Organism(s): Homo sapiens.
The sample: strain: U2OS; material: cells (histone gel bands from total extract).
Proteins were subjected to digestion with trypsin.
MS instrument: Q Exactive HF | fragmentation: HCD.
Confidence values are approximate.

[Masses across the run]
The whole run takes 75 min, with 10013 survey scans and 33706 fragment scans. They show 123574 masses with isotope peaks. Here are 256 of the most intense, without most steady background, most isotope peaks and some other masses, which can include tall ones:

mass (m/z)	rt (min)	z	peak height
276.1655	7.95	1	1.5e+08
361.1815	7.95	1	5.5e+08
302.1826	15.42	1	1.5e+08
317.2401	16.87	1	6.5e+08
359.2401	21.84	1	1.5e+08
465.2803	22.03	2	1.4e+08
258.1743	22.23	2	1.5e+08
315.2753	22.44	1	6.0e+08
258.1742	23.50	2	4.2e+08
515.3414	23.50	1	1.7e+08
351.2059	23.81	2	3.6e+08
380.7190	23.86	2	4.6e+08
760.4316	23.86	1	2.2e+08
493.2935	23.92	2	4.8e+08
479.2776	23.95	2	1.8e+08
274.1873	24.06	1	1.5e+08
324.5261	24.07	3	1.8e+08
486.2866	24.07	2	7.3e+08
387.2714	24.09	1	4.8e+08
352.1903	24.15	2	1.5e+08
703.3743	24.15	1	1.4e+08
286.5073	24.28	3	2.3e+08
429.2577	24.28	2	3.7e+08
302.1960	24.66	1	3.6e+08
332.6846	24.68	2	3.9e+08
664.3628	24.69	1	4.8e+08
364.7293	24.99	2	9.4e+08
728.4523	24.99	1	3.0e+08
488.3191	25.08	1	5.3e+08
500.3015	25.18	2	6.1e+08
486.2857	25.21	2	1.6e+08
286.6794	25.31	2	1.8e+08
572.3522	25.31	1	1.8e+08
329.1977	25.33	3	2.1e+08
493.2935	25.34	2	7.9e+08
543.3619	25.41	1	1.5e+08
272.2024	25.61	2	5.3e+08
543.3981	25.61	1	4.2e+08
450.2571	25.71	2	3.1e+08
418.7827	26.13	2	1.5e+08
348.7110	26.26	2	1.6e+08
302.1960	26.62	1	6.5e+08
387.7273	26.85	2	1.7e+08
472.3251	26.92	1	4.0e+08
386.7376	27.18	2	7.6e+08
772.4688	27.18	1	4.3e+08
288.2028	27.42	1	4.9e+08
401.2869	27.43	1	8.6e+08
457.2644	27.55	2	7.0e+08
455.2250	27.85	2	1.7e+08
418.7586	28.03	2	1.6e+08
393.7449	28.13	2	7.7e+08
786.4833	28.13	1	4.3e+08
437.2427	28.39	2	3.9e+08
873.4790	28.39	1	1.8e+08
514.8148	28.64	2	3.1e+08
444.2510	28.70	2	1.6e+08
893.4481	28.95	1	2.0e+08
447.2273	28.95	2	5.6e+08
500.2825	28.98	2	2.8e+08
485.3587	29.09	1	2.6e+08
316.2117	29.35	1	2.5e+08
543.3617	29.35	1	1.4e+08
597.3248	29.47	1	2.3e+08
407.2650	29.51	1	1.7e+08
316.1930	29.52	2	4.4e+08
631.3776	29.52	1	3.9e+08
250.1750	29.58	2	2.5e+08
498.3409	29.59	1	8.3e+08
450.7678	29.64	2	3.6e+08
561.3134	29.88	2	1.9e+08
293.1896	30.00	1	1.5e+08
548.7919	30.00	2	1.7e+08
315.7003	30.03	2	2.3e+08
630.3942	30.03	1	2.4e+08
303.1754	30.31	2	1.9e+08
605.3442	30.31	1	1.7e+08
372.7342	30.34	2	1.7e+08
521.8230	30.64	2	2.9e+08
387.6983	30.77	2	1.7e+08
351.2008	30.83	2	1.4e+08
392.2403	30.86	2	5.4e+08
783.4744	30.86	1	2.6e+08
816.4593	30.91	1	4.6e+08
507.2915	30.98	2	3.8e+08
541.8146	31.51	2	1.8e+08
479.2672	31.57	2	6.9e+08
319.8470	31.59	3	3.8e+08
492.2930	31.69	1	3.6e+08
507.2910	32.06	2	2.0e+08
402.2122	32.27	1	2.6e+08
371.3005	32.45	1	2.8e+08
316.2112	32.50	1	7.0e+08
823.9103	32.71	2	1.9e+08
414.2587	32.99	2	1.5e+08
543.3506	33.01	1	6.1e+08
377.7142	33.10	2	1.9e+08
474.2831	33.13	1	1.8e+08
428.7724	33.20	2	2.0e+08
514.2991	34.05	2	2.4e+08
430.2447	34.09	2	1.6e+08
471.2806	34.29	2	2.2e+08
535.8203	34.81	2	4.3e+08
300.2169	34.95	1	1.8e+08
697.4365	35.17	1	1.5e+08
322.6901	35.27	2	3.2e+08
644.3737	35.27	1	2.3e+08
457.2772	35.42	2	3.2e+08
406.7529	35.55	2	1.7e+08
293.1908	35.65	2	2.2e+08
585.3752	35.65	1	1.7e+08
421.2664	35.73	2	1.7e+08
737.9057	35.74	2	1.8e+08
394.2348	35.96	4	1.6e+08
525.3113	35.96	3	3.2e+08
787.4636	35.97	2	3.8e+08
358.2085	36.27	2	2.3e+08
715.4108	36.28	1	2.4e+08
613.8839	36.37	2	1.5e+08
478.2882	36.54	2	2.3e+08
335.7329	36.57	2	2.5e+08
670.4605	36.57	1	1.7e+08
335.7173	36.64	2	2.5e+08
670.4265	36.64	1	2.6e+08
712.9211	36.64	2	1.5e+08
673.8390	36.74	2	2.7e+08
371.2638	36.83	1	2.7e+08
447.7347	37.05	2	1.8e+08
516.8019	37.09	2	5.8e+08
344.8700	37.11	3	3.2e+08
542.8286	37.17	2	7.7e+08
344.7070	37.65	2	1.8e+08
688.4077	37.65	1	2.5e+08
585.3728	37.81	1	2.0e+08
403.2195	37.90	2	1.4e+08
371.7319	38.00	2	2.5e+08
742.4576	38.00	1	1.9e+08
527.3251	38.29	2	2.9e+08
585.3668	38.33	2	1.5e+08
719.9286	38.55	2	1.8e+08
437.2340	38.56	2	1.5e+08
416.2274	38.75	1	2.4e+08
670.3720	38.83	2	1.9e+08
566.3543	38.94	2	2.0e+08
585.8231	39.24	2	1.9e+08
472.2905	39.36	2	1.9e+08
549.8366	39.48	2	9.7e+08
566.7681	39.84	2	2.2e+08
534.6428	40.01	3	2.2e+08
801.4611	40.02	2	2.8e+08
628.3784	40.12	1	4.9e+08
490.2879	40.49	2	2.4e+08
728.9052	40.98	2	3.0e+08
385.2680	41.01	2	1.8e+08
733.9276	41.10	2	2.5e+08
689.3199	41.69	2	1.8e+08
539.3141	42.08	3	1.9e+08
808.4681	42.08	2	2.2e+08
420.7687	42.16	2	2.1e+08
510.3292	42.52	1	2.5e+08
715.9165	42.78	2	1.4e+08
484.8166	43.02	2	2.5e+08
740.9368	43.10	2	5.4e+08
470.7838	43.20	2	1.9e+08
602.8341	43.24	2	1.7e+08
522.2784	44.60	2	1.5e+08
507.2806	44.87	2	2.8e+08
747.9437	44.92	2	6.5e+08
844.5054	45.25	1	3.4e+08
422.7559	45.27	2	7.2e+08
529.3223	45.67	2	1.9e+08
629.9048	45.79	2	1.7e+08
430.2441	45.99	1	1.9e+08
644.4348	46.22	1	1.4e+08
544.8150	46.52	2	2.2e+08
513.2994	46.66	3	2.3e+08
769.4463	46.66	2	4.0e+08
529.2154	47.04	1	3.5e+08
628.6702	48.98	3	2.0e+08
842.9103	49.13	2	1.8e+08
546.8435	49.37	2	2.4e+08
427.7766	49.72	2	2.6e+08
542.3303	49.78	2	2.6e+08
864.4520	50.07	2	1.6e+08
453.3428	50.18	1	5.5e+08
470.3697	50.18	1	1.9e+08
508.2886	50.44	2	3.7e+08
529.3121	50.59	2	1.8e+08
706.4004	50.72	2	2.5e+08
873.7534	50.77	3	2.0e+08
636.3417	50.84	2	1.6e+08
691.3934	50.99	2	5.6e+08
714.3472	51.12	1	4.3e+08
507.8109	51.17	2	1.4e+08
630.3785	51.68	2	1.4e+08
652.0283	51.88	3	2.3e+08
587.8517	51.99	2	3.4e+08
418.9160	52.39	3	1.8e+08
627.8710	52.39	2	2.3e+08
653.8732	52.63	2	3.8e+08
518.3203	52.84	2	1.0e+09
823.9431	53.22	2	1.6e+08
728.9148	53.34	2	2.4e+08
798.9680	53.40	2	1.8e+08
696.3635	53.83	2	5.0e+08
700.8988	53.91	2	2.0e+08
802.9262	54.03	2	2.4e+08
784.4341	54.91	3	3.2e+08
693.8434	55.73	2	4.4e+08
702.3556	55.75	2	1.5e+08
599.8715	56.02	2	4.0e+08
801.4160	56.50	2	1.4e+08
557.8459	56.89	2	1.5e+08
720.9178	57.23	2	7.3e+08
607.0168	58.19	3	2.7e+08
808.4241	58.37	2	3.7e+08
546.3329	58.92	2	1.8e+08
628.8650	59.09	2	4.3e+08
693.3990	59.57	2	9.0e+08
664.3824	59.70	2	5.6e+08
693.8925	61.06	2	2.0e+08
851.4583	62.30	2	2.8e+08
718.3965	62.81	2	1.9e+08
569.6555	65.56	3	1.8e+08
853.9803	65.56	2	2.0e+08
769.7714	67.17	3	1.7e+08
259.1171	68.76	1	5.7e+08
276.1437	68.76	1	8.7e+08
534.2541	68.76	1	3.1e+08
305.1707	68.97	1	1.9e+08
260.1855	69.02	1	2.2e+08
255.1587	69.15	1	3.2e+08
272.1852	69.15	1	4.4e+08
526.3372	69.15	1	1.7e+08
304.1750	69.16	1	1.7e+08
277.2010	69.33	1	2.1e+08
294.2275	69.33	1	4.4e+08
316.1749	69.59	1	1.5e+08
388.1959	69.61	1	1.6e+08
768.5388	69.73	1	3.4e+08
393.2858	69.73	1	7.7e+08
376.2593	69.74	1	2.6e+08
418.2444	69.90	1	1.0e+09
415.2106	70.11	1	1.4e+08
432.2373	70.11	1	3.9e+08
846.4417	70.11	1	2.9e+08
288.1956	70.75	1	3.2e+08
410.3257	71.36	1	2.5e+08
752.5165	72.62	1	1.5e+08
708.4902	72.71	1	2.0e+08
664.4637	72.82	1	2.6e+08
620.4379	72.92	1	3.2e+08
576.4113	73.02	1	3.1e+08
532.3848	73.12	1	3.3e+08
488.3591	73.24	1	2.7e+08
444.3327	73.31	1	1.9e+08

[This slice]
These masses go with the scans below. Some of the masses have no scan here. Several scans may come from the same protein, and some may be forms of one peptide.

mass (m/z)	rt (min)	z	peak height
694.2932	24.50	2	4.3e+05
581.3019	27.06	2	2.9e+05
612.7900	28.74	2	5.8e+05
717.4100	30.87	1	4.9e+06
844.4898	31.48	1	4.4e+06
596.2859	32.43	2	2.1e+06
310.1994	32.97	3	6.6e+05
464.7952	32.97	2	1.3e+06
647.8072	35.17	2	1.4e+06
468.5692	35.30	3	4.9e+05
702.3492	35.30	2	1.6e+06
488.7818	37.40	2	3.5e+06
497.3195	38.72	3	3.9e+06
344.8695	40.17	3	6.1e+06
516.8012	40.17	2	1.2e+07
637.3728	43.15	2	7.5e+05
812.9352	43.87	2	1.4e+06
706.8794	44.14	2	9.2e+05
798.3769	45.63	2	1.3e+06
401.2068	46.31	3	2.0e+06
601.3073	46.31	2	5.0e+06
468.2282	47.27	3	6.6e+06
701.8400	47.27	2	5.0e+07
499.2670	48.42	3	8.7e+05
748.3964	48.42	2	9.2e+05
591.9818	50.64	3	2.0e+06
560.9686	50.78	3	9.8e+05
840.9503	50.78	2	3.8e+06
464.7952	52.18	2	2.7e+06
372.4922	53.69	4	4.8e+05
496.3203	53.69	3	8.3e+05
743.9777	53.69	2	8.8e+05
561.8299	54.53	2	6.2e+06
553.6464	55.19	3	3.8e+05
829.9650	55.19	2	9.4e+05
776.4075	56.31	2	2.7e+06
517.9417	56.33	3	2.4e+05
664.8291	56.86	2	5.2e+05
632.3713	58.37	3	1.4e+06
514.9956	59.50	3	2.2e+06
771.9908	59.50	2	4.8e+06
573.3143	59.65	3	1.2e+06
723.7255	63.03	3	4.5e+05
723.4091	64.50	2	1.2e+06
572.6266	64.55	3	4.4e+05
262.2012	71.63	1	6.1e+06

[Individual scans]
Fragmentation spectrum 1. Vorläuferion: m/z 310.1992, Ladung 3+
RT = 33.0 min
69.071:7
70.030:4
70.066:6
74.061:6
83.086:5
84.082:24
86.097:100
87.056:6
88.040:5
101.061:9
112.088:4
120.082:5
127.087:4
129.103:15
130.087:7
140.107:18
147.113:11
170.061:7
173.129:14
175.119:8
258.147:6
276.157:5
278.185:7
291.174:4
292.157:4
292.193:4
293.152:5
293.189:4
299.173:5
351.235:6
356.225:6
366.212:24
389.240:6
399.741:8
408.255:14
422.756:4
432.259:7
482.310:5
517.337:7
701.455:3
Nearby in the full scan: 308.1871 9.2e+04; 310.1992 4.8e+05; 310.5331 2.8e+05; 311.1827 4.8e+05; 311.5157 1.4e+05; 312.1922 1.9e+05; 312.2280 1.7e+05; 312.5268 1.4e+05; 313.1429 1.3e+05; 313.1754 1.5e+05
Ions assigned: 74.061: y1^2, 84.082: immonium K-NH3, 86.097: immonium L/I, 87.056: immonium N, 129.103: y1-H2O, 130.087: y1-NH3, 147.113: y1, 258.147: y2-H2O, 276.157: y2, 299.173: internal NK(prop), 351.235: y5^2, 389.240: y3, 399.741: y6-NH3^2, 408.255: y6^2, 517.337: y4, 701.455: y5
Rank 1: INK(prop)KIEK (prob. 85%); or anything else (prob. 15%)
Source protein: Beta-casein (CSN2, P02666, Bos taurus), a common contaminant

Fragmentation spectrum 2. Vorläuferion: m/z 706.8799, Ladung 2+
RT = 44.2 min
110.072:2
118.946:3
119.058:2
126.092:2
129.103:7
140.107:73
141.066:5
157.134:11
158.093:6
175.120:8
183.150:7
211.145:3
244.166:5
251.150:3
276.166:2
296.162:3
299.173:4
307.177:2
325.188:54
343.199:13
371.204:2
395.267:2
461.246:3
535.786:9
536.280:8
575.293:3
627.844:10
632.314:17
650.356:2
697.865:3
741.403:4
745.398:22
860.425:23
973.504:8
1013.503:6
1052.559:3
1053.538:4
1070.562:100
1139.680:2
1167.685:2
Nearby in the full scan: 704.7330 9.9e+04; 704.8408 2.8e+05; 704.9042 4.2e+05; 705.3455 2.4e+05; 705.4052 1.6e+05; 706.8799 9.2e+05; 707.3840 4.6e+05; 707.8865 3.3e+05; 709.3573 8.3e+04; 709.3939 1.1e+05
Ions assigned: 141.066: b2-H2O, 158.093: y1-NH3, 175.120: y1, 183.150: internal PI-CO, 211.145: internal PI, 276.166: y2, 325.188: b3-H2O, 343.199: b3, 395.267: internal K(prop)PI, 461.246: y4, 535.786: y10^2, 575.293: y5, 627.844: y11^2, 632.314: y6, 650.356: b6-H2O, 745.398: y7, 860.425: y8, 973.504: y9, 1052.559: y10-H2O, 1053.538: y10-NH3, 1070.562: y10
Rank 1: GTK(prop)PIDLGNGQTR (prob. 90%)
Source protein: Fumarylacetoacetase (FAH, P16930)

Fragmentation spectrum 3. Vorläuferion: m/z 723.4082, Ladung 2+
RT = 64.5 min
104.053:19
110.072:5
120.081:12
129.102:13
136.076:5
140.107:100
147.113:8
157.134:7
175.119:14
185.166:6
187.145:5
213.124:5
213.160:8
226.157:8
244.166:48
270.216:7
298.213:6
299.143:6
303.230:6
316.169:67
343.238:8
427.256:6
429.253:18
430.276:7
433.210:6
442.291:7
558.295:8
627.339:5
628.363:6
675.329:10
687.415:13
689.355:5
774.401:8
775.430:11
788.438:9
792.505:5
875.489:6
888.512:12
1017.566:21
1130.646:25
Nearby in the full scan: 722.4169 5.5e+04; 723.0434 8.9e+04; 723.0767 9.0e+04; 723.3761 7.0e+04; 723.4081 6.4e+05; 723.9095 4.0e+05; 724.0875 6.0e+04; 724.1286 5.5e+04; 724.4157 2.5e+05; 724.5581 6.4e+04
Ions assigned: 104.053: immonium M, 120.081: immonium F, 129.102: y1-H2O, 147.113: y1, 226.157: y2-H2O, 244.166: y2, 270.216: internal K(prop)I-CO, 298.213: internal K(prop)I, 299.143: b2-NH3, 316.169: b2, 343.238: y3, 427.256: internal K(prop)IE, 429.253: b3, 433.210: internal FADV, 558.295: b4, 628.363: y6, 775.430: y7, 888.512: y8, 1017.566: y9, 1130.646: y10
Rank 1: MK(prop)IELFADVVPK (prob. 90%)
Source protein: Peptidyl-prolyl cis-trans isomerase H (PPIH, O43447)

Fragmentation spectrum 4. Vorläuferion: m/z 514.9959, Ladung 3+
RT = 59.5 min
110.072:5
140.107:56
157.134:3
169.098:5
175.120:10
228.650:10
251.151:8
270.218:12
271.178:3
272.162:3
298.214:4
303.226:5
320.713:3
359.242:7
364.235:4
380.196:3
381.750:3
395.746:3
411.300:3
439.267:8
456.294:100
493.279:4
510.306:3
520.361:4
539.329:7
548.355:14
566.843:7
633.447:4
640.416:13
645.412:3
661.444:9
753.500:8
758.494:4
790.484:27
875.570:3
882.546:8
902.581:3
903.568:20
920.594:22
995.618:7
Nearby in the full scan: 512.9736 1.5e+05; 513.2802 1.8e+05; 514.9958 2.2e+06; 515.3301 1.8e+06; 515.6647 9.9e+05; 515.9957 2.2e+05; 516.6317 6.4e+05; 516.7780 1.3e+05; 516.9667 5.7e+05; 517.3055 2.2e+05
Ions assigned: 110.072: immonium H, 157.134: a1, 169.098: internal PA, 175.120: y1, 228.650: y4^2, 251.151: internal IH, 270.218: a2, 271.178: y2-NH3, 298.214: b2, 320.713: y5^2, 359.242: y3, 364.235: internal LIH, 380.196: internal HLE, 395.746: b6^2, 411.300: b3, 439.267: y4-NH3, 456.294: y4, 493.279: internal IHLE, 520.361: a4, 548.355: b4, 566.843: y9^2, 633.447: a5, 640.416: y5, 661.444: b5, 753.500: y6, 790.484: b6, 875.570: a7, 882.546: y7, 903.568: b7, 995.618: y8
Rank 1: K(prop)LIHLEIK(prop)PAIR (prob. 85%); or (prop)-KLIHLEIK(prop)PAIR (prob. 5%)
The doubt is over which residue is modified.
Source protein: Dual specificity mitogen-activated protein kinase kinase 1 (MAP2K1, Q02750) (or a close relative)

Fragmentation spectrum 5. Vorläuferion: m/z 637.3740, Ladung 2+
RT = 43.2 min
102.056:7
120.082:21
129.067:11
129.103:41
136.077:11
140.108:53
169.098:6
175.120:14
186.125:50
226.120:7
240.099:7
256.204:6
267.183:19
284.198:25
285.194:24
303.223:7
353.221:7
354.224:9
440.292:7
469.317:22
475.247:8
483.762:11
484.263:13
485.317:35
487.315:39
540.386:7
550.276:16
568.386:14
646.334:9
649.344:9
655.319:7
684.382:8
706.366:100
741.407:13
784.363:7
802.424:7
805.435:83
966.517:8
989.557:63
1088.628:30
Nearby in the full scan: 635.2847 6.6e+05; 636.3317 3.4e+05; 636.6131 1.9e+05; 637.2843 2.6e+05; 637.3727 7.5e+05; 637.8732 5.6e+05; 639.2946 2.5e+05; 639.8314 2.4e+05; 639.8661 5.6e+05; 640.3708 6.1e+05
Ions assigned: 120.082: immonium F, 169.098: b2-NH3, 175.120: y1, 186.125: b2, 256.204: internal VK(prop)-CO, 267.183: b3-H2O, 284.198: internal VK(prop), 285.194: b3, 354.224: b7-NH3^2, 440.292: internal VK(prop)VG, 469.317: b4, 540.386: a5, 550.276: y5, 568.386: b5, 649.344: y6, 706.366: y7, 805.435: y8, 989.557: y9, 1088.628: y10
Rank 1: GKVK(prop)VGVNGFGR (prob. 90%)
Source protein: Glyceraldehyde-3-phosphate dehydrogenase (GAPDH, P04406)

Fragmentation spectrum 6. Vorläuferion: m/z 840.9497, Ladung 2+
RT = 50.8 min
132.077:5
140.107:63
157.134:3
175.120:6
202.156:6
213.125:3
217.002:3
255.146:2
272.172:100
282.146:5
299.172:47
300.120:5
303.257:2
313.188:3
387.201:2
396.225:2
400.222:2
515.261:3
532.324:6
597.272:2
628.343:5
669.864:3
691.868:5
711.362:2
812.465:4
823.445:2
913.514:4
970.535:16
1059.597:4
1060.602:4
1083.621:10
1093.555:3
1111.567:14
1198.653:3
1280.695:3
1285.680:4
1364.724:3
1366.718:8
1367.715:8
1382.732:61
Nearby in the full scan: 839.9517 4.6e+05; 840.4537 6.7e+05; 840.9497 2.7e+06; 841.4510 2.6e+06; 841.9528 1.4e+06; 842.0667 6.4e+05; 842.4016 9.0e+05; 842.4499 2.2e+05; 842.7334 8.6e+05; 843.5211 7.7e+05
Ions assigned: 175.120: y1, 255.146: y2-NH3, 272.172: y2, 282.146: b2-NH3, 299.172: b2, 300.120: internal PSD, 387.201: y3, 396.225: b3, 515.261: y4, 628.343: y5, 691.868: y12^2, 812.465: y6, 913.514: y7, 970.535: y8, 1083.621: y9, 1198.653: y10, 1285.680: y11, 1364.724: y12-H2O, 1382.732: y12
Rank 1: NK(prop)PSDLGTK(prop)LQDPR (prob. 90%)
Source protein: Stress-induced-phosphoprotein 1 (STIP1, P31948)

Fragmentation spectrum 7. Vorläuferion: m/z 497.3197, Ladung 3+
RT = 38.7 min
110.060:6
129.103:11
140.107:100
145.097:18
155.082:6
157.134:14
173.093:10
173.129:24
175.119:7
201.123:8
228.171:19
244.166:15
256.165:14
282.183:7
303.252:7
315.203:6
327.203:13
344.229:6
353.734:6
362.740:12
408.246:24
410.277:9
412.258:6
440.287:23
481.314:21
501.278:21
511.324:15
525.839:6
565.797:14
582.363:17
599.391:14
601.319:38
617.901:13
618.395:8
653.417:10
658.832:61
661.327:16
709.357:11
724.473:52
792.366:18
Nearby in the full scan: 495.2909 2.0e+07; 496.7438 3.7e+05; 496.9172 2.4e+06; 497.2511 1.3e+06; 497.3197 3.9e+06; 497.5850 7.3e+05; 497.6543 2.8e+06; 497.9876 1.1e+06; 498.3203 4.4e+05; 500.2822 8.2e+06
Ions assigned: 129.103: y1-H2O, 201.123: y2-NH3, 228.171: b2, 256.165: y5^2, 282.183: b3-NH3, 315.203: y3, 412.258: y4, 511.324: y5
Rank 1: KVAVPKKPEVPPAK isolated at M+2 (prob. 45%); or anything else (prob. 55%)
Source protein: Titin (TTN, Q8WZ42), if the peptide is right

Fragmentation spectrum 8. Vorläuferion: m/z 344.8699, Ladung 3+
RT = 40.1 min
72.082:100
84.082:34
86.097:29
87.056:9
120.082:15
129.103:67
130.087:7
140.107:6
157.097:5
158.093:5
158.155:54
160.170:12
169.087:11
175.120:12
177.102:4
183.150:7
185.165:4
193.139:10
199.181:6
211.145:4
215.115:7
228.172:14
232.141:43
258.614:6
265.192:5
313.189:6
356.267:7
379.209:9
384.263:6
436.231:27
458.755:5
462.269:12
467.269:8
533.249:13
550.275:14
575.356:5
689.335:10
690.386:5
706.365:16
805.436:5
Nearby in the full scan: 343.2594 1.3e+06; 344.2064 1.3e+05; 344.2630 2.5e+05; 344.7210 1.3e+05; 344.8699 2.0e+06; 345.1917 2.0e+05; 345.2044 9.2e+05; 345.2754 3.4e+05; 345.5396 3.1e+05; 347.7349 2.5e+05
Compared with scan 5, this peptide measures about 241.15 Da lighter. Recurring here: scan 5's y1, y5, y7 and y8. Shifted by that mass: scan 5's b4 to 228.172 (b2 here).
Ions assigned: 72.082: immonium V, 84.082: immonium K-NH3, 87.056: immonium N, 120.082: immonium F, 129.103: internal VG-CO, 157.097: internal VG, 158.093: y1-NH3, 175.120: y1, 211.145: b2-NH3, 215.115: y2-NH3, 228.172: b2, 232.141: y2, 356.267: a4, 379.209: y3, 384.263: b4, 436.231: y4, 458.755: y9-NH3^2, 467.269: y9^2, 533.249: y5-NH3, 550.275: y5, 689.335: y7-NH3, 706.365: y7, 805.436: y8
Rank 1: VKVGVNGFGR (prob. 99%)
Source protein: Glyceraldehyde-3-phosphate dehydrogenase (GAPDH, P04406)

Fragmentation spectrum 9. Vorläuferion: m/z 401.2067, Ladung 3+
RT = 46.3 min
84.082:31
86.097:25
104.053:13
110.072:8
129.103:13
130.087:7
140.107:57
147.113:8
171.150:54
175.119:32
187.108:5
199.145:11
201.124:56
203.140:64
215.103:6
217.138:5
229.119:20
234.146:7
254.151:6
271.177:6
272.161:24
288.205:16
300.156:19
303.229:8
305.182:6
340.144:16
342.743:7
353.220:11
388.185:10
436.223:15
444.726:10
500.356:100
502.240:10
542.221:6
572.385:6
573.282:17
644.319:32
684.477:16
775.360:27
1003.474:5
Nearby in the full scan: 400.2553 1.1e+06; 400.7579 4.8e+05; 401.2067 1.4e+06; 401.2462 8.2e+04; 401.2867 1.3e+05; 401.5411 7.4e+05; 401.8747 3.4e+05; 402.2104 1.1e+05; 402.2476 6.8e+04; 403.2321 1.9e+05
Ions assigned: 84.082: immonium K-NH3, 86.097: immonium L/I, 104.053: immonium M, 110.072: immonium H, 129.103: y1-H2O, 130.087: y1-NH3, 147.113: y1, 171.150: a2, 199.145: b2, 234.146: y2, 305.182: y3, 340.144: internal MAH, 388.185: y7^2, 436.223: y4, 444.726: y8^2, 502.240: y9^2, 573.282: y5, 644.319: y6, 775.360: y7, 1003.474: y9
Rank 1: VVDLMAHMASK (prob. 99%)
Source protein: Glyceraldehyde-3-phosphate dehydrogenase (GAPDH, P04406)

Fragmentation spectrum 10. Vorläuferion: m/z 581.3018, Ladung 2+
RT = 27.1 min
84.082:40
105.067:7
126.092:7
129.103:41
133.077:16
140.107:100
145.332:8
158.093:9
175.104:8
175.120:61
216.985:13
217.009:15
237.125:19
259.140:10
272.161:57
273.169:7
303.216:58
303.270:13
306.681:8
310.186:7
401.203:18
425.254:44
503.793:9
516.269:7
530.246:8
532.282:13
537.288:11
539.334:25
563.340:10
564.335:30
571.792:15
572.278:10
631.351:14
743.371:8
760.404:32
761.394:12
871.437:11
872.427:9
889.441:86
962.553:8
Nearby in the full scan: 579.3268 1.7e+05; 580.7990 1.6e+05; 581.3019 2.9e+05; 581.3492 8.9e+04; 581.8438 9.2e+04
Ions assigned: 84.082: immonium K-NH3, 158.093: y1-NH3, 175.120: y1, 272.161: b2, 303.216: y2, 401.203: b3, 530.246: b4, 532.282: y4, 537.288: y8^2, 571.792: parent-H2O^2, 572.278: parent-NH3^2, 631.351: y5, 743.371: b6, 760.404: y6, 871.437: y7-H2O, 872.427: y7-NH3, 889.441: y7
Rank 1: SK(prop)EEVNDKR isolated at M+1 (prob. 90%)
Source protein: Polycomb complex protein BMI-1 (BMI1, P35226)

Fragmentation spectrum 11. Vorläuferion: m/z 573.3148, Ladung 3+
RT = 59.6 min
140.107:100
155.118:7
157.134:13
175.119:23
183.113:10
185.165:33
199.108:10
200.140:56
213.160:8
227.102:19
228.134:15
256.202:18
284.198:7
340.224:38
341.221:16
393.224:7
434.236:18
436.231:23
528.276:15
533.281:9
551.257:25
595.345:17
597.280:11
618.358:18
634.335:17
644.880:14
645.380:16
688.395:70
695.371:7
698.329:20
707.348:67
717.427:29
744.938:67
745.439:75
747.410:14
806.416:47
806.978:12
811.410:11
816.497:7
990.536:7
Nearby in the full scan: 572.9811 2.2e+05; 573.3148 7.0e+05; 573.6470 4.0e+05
Ions assigned: 175.119: y1, 185.165: a2, 213.160: b2, 393.224: y3, 533.281: y5-CH4SO, 597.280: y5, 634.335: y6-CH4SO, 698.329: y6, 747.410: y7-CH4SO, 811.410: y7
Rank 1: VIPELNGK(prop)LTGM(ox)AFR (prob. 40%); or anything else (prob. 60%)
Source protein: Glyceraldehyde-3-phosphate dehydrogenase (GAPDH, P04406), if the peptide is right

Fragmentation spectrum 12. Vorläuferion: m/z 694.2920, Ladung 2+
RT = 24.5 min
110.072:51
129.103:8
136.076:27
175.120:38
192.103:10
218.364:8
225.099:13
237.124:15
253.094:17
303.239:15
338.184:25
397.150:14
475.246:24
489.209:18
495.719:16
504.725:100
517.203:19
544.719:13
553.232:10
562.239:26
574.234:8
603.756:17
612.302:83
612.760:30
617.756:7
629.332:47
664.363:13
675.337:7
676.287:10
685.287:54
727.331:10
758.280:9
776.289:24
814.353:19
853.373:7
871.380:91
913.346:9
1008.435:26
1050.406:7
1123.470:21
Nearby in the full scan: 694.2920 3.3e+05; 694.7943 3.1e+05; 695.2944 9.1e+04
Ions assigned: 110.072: immonium H, 136.076: immonium Y, 175.120: y1, 225.099: internal DH-CO, 237.124: a2, 253.094: internal DH, 338.184: y2, 397.150: internal DHGS, 475.246: y3, 489.209: a4, 495.719: y8-H2O^2, 504.725: y8^2, 517.203: b4, 553.232: y9-H2O^2, 562.239: y9^2, 574.234: b5, 603.756: y10-H2O^2, 612.302: y4, 612.760: y10^2, 685.287: parent-H2O^2, 727.331: y5, 758.280: b7-H2O, 776.289: b7, 814.353: y6, 853.373: y7-H2O, 871.380: y7, 913.346: b8, 1008.435: y8, 1050.406: b9, 1123.470: y9
Rank 1: YTDHGSDHHYR (prob. 99%)
Source protein: RNA-binding protein 7 (RBM7, Q9Y580)

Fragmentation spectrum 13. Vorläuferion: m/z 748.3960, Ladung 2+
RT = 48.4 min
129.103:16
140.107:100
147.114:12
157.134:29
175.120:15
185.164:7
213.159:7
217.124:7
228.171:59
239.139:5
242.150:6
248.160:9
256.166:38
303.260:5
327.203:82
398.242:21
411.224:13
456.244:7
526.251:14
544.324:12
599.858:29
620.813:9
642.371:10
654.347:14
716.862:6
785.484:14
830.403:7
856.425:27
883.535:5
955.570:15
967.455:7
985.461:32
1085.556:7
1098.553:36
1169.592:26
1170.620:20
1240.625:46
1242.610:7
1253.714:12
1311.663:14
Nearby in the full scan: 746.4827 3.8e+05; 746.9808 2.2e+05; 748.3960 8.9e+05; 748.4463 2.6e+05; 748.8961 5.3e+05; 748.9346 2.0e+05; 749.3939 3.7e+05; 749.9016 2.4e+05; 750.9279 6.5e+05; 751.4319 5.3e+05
Ions assigned: 129.103: y1-H2O, 147.114: y1, 157.134: a1, 228.171: a2, 239.139: b2-NH3, 248.160: y2, 256.166: b2, 327.203: b3, 398.242: b4, 411.224: y3, 526.251: y4, 620.813: y11^2, 654.347: y5, 856.425: y7, 967.455: y8-H2O, 985.461: y8, 1098.553: y9, 1169.592: y10, 1240.625: y11, 1311.663: y12
Rank 1: K(prop)AAALEAMKDYTK (prob. 85%); or anything else (prob. 15%)
Source protein: Stress-induced-phosphoprotein 1 (STIP1, P31948)

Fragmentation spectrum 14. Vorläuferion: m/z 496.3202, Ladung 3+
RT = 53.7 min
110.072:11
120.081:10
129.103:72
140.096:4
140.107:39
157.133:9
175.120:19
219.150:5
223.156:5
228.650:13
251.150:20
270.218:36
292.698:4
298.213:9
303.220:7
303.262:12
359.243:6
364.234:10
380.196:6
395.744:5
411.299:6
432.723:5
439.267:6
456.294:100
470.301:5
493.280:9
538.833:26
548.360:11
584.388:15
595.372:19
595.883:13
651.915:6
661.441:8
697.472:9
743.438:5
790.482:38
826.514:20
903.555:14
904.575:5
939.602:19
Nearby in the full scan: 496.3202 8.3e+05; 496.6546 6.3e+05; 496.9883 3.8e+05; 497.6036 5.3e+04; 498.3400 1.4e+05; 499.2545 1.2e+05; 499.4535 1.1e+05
Against scan 4, the neutral mass is about 56.03 Da lighter. Recurring here: scan 4's b5, b6, b6^2, b7, y1, y3, y4 and y4^2. Moved by the same mass, divided by the ion's charge: scan 4's y5 to 584.388, y5^2 to 292.698, y6 to 697.472, y7 to 826.514, y8 to 939.602.
Ions assigned: 110.072: immonium H, 157.133: a1, 175.120: y1, 223.156: internal IH-CO, 228.650: y4^2, 251.150: internal IH, 270.218: a2, 292.698: y5^2, 298.213: b2, 359.243: y3, 364.234: internal LIH, 380.196: internal HLE, 395.744: b6^2, 411.299: b3, 439.267: y4-NH3, 456.294: y4, 470.301: y8^2, 493.280: internal IHLE, 538.833: y9^2, 548.360: b4, 584.388: y5, 595.372: y10^2, 651.915: y11^2, 661.441: b5, 697.472: y6, 790.482: b6, 826.514: y7, 903.555: b7, 939.602: y8
Rank 1: K(prop)LIHLEIKPAIR (prob. 75%); or (prop)-KLIHLEIKPAIR (prob. 10%); or anything else (prob. 15%)
The doubt is over which residue is modified.
Source protein: Dual specificity mitogen-activated protein kinase kinase 1 (MAP2K1, Q02750) (or a close relative)

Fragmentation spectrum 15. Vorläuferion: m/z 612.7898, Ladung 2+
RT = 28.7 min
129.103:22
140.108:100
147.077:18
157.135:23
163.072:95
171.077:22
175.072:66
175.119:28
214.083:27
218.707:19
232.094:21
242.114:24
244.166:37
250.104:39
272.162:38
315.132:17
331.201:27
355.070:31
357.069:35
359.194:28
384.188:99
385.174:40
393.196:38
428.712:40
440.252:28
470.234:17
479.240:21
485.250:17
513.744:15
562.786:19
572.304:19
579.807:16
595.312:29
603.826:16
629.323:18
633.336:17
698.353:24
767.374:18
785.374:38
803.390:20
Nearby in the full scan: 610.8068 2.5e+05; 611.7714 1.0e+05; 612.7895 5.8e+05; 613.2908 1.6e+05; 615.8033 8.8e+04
Ions assigned: 147.077: internal SS-CO, 157.135: a1, 163.072: y2, 175.072: internal SS, 232.094: y3-H2O, 244.166: a2, 250.104: y3, 272.162: b2, 331.201: a3, 359.194: b3, 393.196: b8-H2O^2, 428.712: b9-H2O^2, 440.252: b4-H2O, 479.240: b10-H2O^2, 572.304: b5, 629.323: b6, 698.353: b7-H2O, 785.374: b8-H2O, 803.390: b8
Rank 1: K(prop)SSVNGSSATSSG (prob. 75%); or (prop)-KSSVNGSSATSSG (prob. 10%)
The doubt is over which residue is modified.
Source protein: Polycomb complex protein BMI-1 (BMI1, P35226)

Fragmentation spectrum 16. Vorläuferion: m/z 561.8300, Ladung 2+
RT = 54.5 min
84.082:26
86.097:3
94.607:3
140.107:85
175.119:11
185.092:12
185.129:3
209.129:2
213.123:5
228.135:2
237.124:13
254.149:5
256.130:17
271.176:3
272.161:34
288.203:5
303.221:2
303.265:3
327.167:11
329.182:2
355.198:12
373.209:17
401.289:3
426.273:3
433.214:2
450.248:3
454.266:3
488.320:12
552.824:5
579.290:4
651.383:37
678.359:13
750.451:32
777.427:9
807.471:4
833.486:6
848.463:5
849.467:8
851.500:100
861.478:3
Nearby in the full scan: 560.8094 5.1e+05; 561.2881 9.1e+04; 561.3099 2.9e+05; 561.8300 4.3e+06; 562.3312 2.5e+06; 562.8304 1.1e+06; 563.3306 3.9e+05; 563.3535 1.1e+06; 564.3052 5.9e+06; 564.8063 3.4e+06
Ions assigned: 86.097: immonium L/I, 175.119: y1, 254.149: b2-H2O, 271.176: y2-NH3, 272.161: b2, 288.203: y2, 355.198: b3-H2O, 373.209: b3, 401.289: y3, 454.266: b4-H2O, 488.320: y4, 552.824: parent-H2O^2, 651.383: y5, 750.451: y6, 833.486: y7-H2O, 851.500: y7
Rank 1: SK(prop)TVYSILR (prob. 90%)
Source protein: Eukaryotic translation initiation factor 2 subunit 1 (EIF2S1, P05198)

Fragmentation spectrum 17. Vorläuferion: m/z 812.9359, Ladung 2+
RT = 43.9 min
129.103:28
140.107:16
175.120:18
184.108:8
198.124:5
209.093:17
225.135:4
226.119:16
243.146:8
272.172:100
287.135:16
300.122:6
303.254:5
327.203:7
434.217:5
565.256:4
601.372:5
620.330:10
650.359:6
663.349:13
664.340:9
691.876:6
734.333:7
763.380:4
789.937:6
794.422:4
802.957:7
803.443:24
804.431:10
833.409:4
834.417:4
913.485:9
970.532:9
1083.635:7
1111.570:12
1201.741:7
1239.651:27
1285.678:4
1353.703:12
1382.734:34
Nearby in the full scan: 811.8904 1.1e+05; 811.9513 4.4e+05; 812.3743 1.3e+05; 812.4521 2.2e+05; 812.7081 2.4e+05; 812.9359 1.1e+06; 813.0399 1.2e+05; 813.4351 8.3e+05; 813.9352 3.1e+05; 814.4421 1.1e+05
Ions assigned: 175.120: y1, 225.135: b2-H2O, 226.119: b2-NH3, 243.146: b2, 272.172: y2, 300.122: internal PSD, 691.876: y12^2, 804.431: parent-NH3^2, 970.532: y8, 1285.678: y11, 1353.703: b12, 1382.734: y12
Rank 1: NKPSDLGTK(prop)LQDPR (prob. 35%); or anything else (prob. 65%)
Source protein: Stress-induced-phosphoprotein 1 (STIP1, P31948), if the peptide is right

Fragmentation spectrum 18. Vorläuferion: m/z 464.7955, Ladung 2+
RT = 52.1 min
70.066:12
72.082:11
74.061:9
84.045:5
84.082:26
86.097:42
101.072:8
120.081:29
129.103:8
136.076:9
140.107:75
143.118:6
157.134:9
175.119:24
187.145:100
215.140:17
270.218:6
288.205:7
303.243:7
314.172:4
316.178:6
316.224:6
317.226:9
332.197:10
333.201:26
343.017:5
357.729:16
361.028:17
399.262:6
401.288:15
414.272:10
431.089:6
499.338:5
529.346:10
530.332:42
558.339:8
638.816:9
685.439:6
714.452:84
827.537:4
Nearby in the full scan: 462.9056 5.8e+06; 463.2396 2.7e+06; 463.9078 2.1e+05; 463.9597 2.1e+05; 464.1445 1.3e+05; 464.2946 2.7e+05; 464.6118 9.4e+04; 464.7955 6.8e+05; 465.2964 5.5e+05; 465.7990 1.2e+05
Ions assigned: 74.061: a1, 84.045: immonium E-H2O, 86.097: immonium L/I, 175.119: y1, 187.145: a2, 215.140: b2, 288.205: y2, 314.172: internal K(prop)E, 357.729: y5^2, 399.262: b3, 401.288: y3, 414.272: y6^2, 530.332: y4, 714.452: y5, 827.537: y6
Rank 1: TLK(prop)EILR (prob. 90%)
Source protein: DNA dC->dU-editing enzyme APOBEC-3B (APOBEC3B, Q9UH17) (or a close relative)

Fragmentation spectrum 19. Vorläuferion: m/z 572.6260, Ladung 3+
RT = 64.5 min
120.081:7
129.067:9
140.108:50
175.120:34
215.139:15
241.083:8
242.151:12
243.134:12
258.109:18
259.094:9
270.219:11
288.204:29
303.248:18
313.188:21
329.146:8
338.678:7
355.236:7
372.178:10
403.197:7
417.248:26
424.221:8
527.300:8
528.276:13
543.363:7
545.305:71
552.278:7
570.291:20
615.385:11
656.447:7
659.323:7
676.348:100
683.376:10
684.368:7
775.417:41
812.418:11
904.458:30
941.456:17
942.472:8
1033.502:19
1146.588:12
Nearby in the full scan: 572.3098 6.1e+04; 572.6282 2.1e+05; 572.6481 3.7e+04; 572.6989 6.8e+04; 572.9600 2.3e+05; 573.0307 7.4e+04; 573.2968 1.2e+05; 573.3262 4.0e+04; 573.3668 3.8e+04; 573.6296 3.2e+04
Ions assigned: none made
Rank 1: unknown

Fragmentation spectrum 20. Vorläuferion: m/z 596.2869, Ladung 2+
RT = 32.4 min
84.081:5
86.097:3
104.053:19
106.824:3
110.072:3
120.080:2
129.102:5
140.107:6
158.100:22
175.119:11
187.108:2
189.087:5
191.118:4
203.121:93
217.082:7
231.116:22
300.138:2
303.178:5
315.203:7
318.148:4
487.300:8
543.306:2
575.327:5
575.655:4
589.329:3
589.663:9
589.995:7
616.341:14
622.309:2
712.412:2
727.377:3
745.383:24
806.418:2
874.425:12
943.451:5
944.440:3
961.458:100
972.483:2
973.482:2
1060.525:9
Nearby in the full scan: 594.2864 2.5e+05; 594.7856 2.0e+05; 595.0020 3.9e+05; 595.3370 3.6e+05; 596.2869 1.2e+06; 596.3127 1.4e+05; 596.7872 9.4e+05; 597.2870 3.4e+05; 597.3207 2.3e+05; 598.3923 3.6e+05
Ions assigned: 104.053: immonium M, 175.119: y1, 187.108: internal VS, 189.087: internal SE-CO, 203.121: a2, 217.082: internal SE, 231.116: b2, 300.138: b3-H2O, 303.178: y2, 318.148: b3, 487.300: y3, 616.341: y4, 727.377: y5-H2O, 745.383: y5, 874.425: y6, 943.451: y7-H2O, 944.440: y7-NH3, 961.458: y7, 1060.525: y8
Rank 1: MVSEEEK(prop)QR (prob. 90%)
Source protein: Coiled-coil domain-containing protein 43 (CCDC43, Q96MW1)

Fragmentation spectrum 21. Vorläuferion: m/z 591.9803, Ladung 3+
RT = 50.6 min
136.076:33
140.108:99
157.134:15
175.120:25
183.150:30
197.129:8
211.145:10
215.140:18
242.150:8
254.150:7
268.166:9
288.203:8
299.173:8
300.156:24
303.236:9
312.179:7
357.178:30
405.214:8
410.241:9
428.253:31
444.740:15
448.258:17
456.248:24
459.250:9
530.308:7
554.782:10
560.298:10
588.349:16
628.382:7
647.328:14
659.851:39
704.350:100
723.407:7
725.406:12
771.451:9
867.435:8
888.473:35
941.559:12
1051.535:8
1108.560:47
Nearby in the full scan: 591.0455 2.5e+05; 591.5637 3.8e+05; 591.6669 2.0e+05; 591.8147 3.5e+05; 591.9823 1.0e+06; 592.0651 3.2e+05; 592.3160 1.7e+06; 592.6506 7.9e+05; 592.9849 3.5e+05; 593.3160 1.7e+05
Ions assigned: 136.076: immonium Y, 157.134: a1, 175.120: y1, 183.150: internal PI-CO, 197.129: internal VP, 211.145: internal PI, 242.150: internal K(prop)G, 254.150: internal GVP, 268.166: internal PIG, 300.156: b2, 312.179: y2, 357.178: b3, 405.214: internal GYK(prop), 428.253: a4, 444.740: y7^2, 456.248: b4, 459.250: y3, 554.782: y9^2, 560.298: y4, 647.328: y5, 659.851: y11^2, 704.350: y6, 723.407: b7, 888.473: y7, 1051.535: y8, 1108.560: y9
Rank 1: K(prop)DGVPIGYK(prop)GSTFHR (prob. 80%); or (prop)-KDGVPIGYK(prop)GSTFHR (prob. 10%)
The doubt is over which residue is modified.
Source protein: Peptidyl-prolyl cis-trans isomerase H (PPIH, O43447)

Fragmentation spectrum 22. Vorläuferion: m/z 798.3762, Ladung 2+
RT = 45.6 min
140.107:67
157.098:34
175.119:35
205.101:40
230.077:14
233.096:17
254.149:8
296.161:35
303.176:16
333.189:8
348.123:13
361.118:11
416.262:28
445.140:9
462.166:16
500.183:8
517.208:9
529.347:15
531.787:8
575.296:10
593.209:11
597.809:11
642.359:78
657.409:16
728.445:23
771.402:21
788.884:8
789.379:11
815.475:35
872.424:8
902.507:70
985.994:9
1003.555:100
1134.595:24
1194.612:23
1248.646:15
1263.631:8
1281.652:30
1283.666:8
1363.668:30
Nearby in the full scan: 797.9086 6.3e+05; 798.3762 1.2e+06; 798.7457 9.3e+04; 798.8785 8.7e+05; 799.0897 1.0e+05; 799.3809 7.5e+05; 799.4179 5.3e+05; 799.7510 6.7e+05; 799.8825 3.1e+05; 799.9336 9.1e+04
Ions assigned: 175.119: y1, 205.101: a2, 230.077: internal DN, 233.096: b2, 303.176: y2, 348.123: b3, 361.118: internal MDN, 416.262: y3, 445.140: b4-NH3, 462.166: b4, 529.347: y4, 593.209: b5, 657.409: y5, 728.445: y6, 789.379: parent-H2O^2, 815.475: y7, 902.507: y8, 1003.555: y9, 1134.595: y10, 1248.646: y11, 1363.668: y12
Rank 1: TMDNMTSSAQIIQR (prob. 99%)
Source protein: RNA-binding protein 7 (RBM7, Q9Y580)

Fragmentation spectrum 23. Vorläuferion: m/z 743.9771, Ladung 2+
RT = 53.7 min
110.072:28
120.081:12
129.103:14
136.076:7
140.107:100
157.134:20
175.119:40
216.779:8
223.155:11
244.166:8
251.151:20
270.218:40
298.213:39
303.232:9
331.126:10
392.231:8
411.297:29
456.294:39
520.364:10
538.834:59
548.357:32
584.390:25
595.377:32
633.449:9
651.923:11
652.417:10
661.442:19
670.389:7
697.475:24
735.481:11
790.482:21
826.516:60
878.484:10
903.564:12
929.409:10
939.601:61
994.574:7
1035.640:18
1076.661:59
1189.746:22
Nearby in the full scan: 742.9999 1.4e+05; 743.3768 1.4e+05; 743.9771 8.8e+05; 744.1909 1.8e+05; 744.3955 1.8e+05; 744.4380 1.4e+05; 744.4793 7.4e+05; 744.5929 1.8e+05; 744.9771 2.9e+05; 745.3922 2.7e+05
Against scan 4, the neutral mass is about 56.03 Da lighter. Shared peaks include that scan's b2, b3, b4, b5, b6, b7, y1 and y4. Moved by the same mass, divided by the ion's charge: that scan's y5 to 584.390, y6 to 697.475, y7 to 826.516, y8 to 939.601, y9^2 to 538.834.
Ions assigned: 110.072: immonium H, 157.134: a1, 175.119: y1, 223.155: internal IH-CO, 251.151: internal IH, 270.218: a2, 298.213: b2, 411.297: b3, 456.294: y4, 520.364: a4, 538.834: y9^2, 548.357: b4, 584.390: y5, 595.377: y10^2, 633.449: a5, 651.923: y11^2, 661.442: b5, 697.475: y6, 790.482: b6, 826.516: y7, 903.564: b7, 939.601: y8, 1076.661: y9, 1189.746: y10
Rank 1: K(prop)LIHLEIKPAIR (prob. 90%)
Source protein: Dual specificity mitogen-activated protein kinase kinase 1 (MAP2K1, Q02750) (or a close relative)

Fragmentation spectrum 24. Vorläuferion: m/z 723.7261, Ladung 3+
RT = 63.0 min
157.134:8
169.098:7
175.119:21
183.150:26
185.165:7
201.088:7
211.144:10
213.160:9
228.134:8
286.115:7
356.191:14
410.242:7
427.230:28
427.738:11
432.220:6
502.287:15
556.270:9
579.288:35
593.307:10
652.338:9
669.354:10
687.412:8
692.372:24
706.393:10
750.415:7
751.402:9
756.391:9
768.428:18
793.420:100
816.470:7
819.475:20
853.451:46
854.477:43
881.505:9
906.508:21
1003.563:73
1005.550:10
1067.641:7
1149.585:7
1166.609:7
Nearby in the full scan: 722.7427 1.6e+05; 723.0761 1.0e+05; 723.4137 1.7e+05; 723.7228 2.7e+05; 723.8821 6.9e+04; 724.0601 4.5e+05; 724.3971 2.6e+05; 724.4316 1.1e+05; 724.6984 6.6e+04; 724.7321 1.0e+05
Ions assigned: 175.119: y1, 183.150: internal PI-CO, 185.165: internal LV-CO, 201.088: b2, 211.144: internal PI, 213.160: internal LV, 228.134: internal IN, 286.115: internal NGN, 356.191: internal NGK(prop), 432.220: y3, 502.287: y8^2, 556.270: b5, 579.288: y4, 652.338: b6-NH3, 669.354: b6, 692.372: y5, 750.415: b7-H2O, 751.402: b7-NH3, 768.428: b7, 793.420: y6, 881.505: b8, 906.508: y7, 1003.563: y8, 1149.585: b11-NH3, 1166.609: b11
Rank 1: AENGK(prop)LVINGNPITIFQER (prob. 85%); or anything else (prob. 15%)
Source protein: Glyceraldehyde-3-phosphate dehydrogenase (GAPDH, P04406)

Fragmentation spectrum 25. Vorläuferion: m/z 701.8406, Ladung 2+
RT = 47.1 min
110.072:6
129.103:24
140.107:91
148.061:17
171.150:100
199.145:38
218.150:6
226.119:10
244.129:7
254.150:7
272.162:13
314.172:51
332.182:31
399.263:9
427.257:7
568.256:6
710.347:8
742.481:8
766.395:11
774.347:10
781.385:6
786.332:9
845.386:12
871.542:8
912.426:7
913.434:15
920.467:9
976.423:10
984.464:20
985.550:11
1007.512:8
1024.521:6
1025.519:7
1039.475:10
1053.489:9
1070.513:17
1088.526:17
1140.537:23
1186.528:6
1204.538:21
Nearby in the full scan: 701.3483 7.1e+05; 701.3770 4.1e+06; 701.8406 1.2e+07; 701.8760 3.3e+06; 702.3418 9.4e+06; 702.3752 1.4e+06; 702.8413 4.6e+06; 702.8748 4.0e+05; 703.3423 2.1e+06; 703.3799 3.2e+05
Relative to scan 9, this peptide measures about 201.07 Da heavier. The peaks in common include scan 9's b2. Moved by the same mass: that scan's y5 to 774.347 (y6 here), y6 to 845.386 (y7 here), y7 to 976.423 (y8 here), y9 to 1204.538 (y10 here).
Ions assigned: 110.072: immonium H, 148.061: y1, 171.150: a2, 199.145: b2, 254.150: internal SK(prop)-H2O, 272.162: internal SK(prop), 314.172: b3, 332.182: y2, 399.263: a4, 427.257: b4, 710.347: y6-CH4SO, 766.395: b7, 774.347: y6, 781.385: y7-CH4SO, 845.386: y7, 912.426: y8-CH4SO, 913.434: b8, 920.467: b9-CH4SO, 976.423: y8, 984.464: b9, 1025.519: y9-CH4SO, 1053.489: b10-H2O, 1140.537: y10-CH4SO, 1186.528: y10-H2O, 1204.538: y10
Rank 1: VVDLMAHM(ox)ASK(prop)E (prob. 90%)
Source protein: Glyceraldehyde-3-phosphate dehydrogenase (GAPDH, P04406)

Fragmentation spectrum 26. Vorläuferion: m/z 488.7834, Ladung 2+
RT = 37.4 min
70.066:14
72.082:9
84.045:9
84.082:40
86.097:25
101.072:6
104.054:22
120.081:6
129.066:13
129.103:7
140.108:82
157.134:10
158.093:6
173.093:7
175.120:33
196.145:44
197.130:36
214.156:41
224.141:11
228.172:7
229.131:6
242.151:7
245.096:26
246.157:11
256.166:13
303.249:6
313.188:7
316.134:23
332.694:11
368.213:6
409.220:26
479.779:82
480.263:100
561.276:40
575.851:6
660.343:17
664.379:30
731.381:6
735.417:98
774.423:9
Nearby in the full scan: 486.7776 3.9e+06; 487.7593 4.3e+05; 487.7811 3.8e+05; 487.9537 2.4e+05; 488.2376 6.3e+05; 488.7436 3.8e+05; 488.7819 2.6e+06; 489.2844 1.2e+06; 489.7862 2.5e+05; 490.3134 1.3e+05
Ions assigned: 84.045: immonium Q-NH3, 86.097: immonium L/I, 101.072: a1, 158.093: y1-NH3, 175.120: y1, 214.156: a2, 224.141: b2-H2O, 228.172: internal AK(prop)-CO, 229.131: y2-NH3, 242.151: b2, 246.157: y2, 256.166: internal AK(prop), 313.188: b3, 332.694: y5^2, 368.213: y6^2, 409.220: y3, 479.779: parent-H2O^2, 480.263: y4, 664.379: y5, 735.417: y6
Rank 1: QIAK(prop)AYAR (prob. 90%)
Source protein: Stress-induced-phosphoprotein 1 (STIP1, P31948)

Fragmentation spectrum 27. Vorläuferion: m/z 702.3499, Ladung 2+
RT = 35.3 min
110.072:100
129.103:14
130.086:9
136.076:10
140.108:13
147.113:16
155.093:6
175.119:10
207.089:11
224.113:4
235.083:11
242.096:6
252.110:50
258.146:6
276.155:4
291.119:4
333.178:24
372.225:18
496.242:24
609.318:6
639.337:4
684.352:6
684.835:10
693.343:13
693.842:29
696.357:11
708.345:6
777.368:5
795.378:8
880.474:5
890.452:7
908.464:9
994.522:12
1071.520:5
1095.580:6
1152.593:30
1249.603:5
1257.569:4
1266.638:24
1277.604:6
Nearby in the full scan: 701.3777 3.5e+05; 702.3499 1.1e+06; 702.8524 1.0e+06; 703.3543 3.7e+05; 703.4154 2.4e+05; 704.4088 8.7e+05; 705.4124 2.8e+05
Ions assigned: 110.072: immonium H, 129.103: y1-H2O, 130.086: y1-NH3, 136.076: immonium Y, 147.113: y1, 224.113: a2, 235.083: b2-NH3, 252.110: b2, 258.146: y2-H2O, 276.155: y2, 291.119: b3-H2O, 333.178: y3, 496.242: y4, 693.343: parent-H2O^2, 693.842: parent-NH3^2, 696.357: y6, 708.345: b7, 777.368: b8-H2O, 795.378: b8, 880.474: y7, 890.452: b9-H2O, 908.464: b9, 994.522: y9, 1071.520: b10, 1095.580: y10, 1152.593: y11, 1249.603: y12-NH3, 1266.638: y12
Rank 1: HNGTGGK(prop)SIYGEK (prob. 90%)
Source protein: Peptidyl-prolyl cis-trans isomerase A (PPIA, P62937)

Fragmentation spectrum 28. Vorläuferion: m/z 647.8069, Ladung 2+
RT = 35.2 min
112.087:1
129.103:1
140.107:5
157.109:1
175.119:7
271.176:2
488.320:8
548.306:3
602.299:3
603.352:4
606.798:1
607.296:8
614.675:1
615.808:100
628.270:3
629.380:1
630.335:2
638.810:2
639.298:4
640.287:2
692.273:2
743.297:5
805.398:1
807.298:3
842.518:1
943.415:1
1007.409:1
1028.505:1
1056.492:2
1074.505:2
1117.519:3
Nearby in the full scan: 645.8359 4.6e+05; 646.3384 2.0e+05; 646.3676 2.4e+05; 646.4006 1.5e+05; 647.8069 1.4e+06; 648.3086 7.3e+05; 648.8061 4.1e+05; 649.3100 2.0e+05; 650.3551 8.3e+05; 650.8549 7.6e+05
Ions assigned: 112.087: immonium R-NH3, 157.109: y1-H2O, 175.119: y1, 271.176: y2-NH3, 488.320: y4, 603.352: y5, 615.808: parent-CH4SO^2, 628.270: b6-CH4SO, 638.810: parent-H2O^2, 639.298: parent-NH3^2, 692.273: b6, 743.297: b7-CH4SO, 805.398: y7, 807.298: b7, 943.415: b9-CH4SO, 1007.409: b9, 1056.492: b10-CH4SO, 1074.505: y10-CH4SO
Rank 1: RM(ox)GESDDSILR (prob. 99%)
Source protein: Small ribosomal subunit protein eS21 (RPS21, P63220)

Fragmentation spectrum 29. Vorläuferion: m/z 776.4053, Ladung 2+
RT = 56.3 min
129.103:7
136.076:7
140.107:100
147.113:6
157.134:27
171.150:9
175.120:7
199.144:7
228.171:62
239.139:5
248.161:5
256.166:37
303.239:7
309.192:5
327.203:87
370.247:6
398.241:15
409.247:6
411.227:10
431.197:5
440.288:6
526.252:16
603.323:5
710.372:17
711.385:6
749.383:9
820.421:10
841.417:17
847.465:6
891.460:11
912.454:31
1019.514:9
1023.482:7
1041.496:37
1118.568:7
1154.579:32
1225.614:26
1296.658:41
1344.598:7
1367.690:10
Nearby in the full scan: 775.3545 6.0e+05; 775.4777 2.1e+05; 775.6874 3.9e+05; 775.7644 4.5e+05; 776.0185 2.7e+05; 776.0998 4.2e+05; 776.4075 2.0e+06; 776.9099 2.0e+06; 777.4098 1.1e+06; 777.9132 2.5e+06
Compared with scan 13, the neutral mass is about 56.02 Da heavier. The peaks in common include scan 13's b2, b3, b4, y1, y2, y3 and y4. Shifted by that mass: that scan's y5 to 710.372, y7 to 912.454, y8 to 1041.496, y9 to 1154.579, y10 to 1225.614.
Ions assigned: 129.103: y1-H2O, 136.076: immonium Y, 147.113: y1, 157.134: a1, 228.171: a2, 239.139: b2-NH3, 248.161: y2, 256.166: b2, 309.192: b3-H2O, 327.203: b3, 370.247: a4, 398.241: b4, 411.227: y3, 431.197: internal MK(prop)D, 526.252: y4, 710.372: y5, 841.417: y6, 912.454: y7, 1023.482: y8-H2O, 1041.496: y8, 1154.579: y9, 1225.614: y10, 1296.658: y11, 1367.690: y12
Rank 1: K(prop)AAALEAMK(prop)DYTK (prob. 90%)
Source protein: Stress-induced-phosphoprotein 1 (STIP1, P31948)

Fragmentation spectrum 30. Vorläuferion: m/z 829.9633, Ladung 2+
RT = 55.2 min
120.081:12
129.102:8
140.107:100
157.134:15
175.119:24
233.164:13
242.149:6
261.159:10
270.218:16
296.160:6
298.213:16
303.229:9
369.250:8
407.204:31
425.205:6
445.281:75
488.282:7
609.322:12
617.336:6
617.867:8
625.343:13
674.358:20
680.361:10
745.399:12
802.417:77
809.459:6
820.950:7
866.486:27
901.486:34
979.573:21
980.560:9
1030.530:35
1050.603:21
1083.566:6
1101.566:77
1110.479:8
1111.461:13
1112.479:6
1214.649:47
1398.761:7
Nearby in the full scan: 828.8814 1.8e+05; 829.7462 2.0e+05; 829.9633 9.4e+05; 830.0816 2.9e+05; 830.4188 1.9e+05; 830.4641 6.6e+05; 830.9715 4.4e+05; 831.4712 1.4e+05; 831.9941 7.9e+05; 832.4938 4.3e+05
Ions assigned: 120.081: immonium F, 175.119: y1, 233.164: a2, 261.159: b2, 270.218: internal LK(prop)-CO, 298.213: internal LK(prop), 369.250: internal K(prop)IA, 445.281: b3, 617.336: y5, 674.358: y6, 745.399: y7, 802.417: y8, 901.486: y9, 1030.530: y10, 1101.566: y11, 1214.649: y12, 1398.761: y13
Rank 1: FLK(prop)IAEVGAGGNK(prop)SR (prob. 90%)
Source protein: Transcriptional activator protein Pur-alpha (PURA, Q00577)

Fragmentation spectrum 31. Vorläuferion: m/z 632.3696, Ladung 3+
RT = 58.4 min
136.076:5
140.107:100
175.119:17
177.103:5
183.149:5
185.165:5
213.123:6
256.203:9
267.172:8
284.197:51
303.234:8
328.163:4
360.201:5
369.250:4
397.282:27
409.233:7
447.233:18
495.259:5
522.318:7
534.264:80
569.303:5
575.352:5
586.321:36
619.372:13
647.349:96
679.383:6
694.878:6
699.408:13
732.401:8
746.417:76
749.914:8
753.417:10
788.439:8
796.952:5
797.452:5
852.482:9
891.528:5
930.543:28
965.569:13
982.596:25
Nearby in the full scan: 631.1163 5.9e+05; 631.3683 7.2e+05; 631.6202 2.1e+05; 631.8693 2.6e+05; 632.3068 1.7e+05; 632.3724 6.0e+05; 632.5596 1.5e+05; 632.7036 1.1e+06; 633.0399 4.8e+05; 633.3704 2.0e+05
Ions assigned: none made
Rank 1: no peptide assigned

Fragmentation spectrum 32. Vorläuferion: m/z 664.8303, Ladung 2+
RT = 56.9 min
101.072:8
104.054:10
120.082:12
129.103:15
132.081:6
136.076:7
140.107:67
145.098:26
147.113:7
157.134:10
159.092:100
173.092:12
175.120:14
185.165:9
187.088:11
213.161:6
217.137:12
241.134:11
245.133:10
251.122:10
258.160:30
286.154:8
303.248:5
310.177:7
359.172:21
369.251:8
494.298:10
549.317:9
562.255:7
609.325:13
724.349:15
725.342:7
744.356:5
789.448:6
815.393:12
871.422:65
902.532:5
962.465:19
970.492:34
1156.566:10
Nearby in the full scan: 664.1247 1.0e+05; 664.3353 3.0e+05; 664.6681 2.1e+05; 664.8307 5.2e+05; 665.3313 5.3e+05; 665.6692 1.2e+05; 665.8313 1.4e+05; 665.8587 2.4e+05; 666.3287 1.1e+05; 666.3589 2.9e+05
Ions assigned: 120.082: immonium F, 129.103: y1-H2O, 136.076: immonium Y, 145.098: a2, 147.113: y1, 159.092: immonium W, 173.092: b2, 258.160: internal WV-CO, 286.154: internal WV, 310.177: y2, 359.172: b3, 494.298: y3, 562.255: internal FDDK(prop), 609.325: y4, 724.349: y5, 871.422: y6, 970.492: y7, 1156.566: y8
Rank 1: TAWVFDDK(prop)YK (prob. 90%)
Source protein: Eukaryotic translation initiation factor 2 subunit 1 (EIF2S1, P05198)

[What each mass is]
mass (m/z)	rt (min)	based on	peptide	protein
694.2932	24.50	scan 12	YTDHGSDHHYR	RBM7
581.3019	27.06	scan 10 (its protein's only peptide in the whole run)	SK(prop)EEVNDKR isolated at M+1	BMI1 (rests on one peptide)
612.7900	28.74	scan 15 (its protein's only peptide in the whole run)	K(prop)SSVNGSSATSSG (site uncertain)	BMI1 (rests on one peptide)
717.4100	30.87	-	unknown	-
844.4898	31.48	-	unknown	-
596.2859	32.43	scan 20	MVSEEEK(prop)QR	CCDC43
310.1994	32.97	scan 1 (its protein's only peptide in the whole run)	INK(prop)KIEK	CSN2 of Bos taurus, a contaminant (rests on one peptide)
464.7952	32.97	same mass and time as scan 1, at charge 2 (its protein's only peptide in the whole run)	INK(prop)KIEK	CSN2 of Bos taurus, a contaminant (rests on one peptide)
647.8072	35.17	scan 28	RM(ox)GESDDSILR	RPS21
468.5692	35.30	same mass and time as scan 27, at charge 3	HNGTGGK(prop)SIYGEK	PPIA
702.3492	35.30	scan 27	HNGTGGK(prop)SIYGEK	PPIA
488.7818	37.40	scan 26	QIAK(prop)AYAR	STIP1
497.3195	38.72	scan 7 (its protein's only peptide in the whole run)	KVAVPKKPEVPPAK isolated at M+2 (only a guess)	TTN, if the peptide is right (rests on one peptide)
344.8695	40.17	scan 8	VKVGVNGFGR	GAPDH
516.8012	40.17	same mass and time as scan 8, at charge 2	VKVGVNGFGR	GAPDH
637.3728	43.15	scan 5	GKVK(prop)VGVNGFGR	GAPDH
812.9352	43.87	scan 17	NKPSDLGTK(prop)LQDPR (only a guess)	STIP1, if the peptide is right
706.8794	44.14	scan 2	GTK(prop)PIDLGNGQTR	FAH
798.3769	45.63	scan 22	TMDNMTSSAQIIQR	RBM7
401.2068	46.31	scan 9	VVDLMAHMASK	GAPDH
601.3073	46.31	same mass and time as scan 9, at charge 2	VVDLMAHMASK	GAPDH
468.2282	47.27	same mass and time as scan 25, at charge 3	VVDLMAHM(ox)ASK(prop)E	GAPDH
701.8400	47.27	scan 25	VVDLMAHM(ox)ASK(prop)E	GAPDH
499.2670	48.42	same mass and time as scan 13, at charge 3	K(prop)AAALEAMKDYTK	STIP1
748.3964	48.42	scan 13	K(prop)AAALEAMKDYTK	STIP1
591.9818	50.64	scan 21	K(prop)DGVPIGYK(prop)GSTFHR (site uncertain)	PPIH
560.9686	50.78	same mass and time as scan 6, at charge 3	NK(prop)PSDLGTK(prop)LQDPR	STIP1
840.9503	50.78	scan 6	NK(prop)PSDLGTK(prop)LQDPR	STIP1
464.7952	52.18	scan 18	TLK(prop)EILR	APOBEC3B (or a close relative)
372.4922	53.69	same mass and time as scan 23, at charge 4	K(prop)LIHLEIKPAIR	MAP2K1 (or a close relative)
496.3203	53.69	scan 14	K(prop)LIHLEIKPAIR (site uncertain)	MAP2K1 (or a close relative)
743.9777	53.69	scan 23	K(prop)LIHLEIKPAIR	MAP2K1 (or a close relative)
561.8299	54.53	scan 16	SK(prop)TVYSILR	EIF2S1
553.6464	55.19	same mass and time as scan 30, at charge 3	FLK(prop)IAEVGAGGNK(prop)SR	PURA
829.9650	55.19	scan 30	FLK(prop)IAEVGAGGNK(prop)SR	PURA
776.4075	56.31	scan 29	K(prop)AAALEAMK(prop)DYTK	STIP1
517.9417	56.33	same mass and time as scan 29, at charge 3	K(prop)AAALEAMK(prop)DYTK	STIP1
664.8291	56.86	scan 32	TAWVFDDK(prop)YK	EIF2S1
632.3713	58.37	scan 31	unknown	-
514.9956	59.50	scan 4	K(prop)LIHLEIK(prop)PAIR (site uncertain)	MAP2K1 (or a close relative)
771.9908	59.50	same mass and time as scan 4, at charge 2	K(prop)LIHLEIK(prop)PAIR (site uncertain)	MAP2K1 (or a close relative)
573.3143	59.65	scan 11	VIPELNGK(prop)LTGM(ox)AFR (only a guess)	GAPDH, if the peptide is right
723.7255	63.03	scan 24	AENGK(prop)LVINGNPITIFQER	GAPDH
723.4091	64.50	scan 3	MK(prop)IELFADVVPK	PPIH
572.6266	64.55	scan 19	unknown	-
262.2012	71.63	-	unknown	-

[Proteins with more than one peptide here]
- Scans 3 and 21: 2 peptides of Peptidyl-prolyl cis-trans isomerase H (PPIH, O43447). These scans cover residues 27-38 and 53-67 of its 177 residues.
- Scans 5, 8, 9, 24 and 25: 5 peptides of Glyceraldehyde-3-phosphate dehydrogenase (GAPDH, P04406). These scans cover residues 2-13, 62-80 and 324-335 of its 335 residues. Scan 11 may belong here too.
- Scans 6, 13, 26 and 29: 3 peptides of Stress-induced-phosphoprotein 1 (STIP1, P31948). These scans cover residues 161-174, 298-305 and 434-446 of its 543 residues. Scan 17 may belong here too.
- Scans 10 and 15: 2 peptides of Polycomb complex protein BMI-1 (BMI1, P35226). These scans cover residues 154-162 and 314-326 of its 326 residues.
- Scans 12 and 22: 2 peptides of RNA-binding protein 7 (RBM7, Q9Y580). These scans cover residues 120-133 and 219-229 of its 266 residues.
- Scans 16 and 32: 2 peptides of Eukaryotic translation initiation factor 2 subunit 1 (EIF2S1, P05198). These scans cover residues 105-113 and 134-143 of its 315 residues.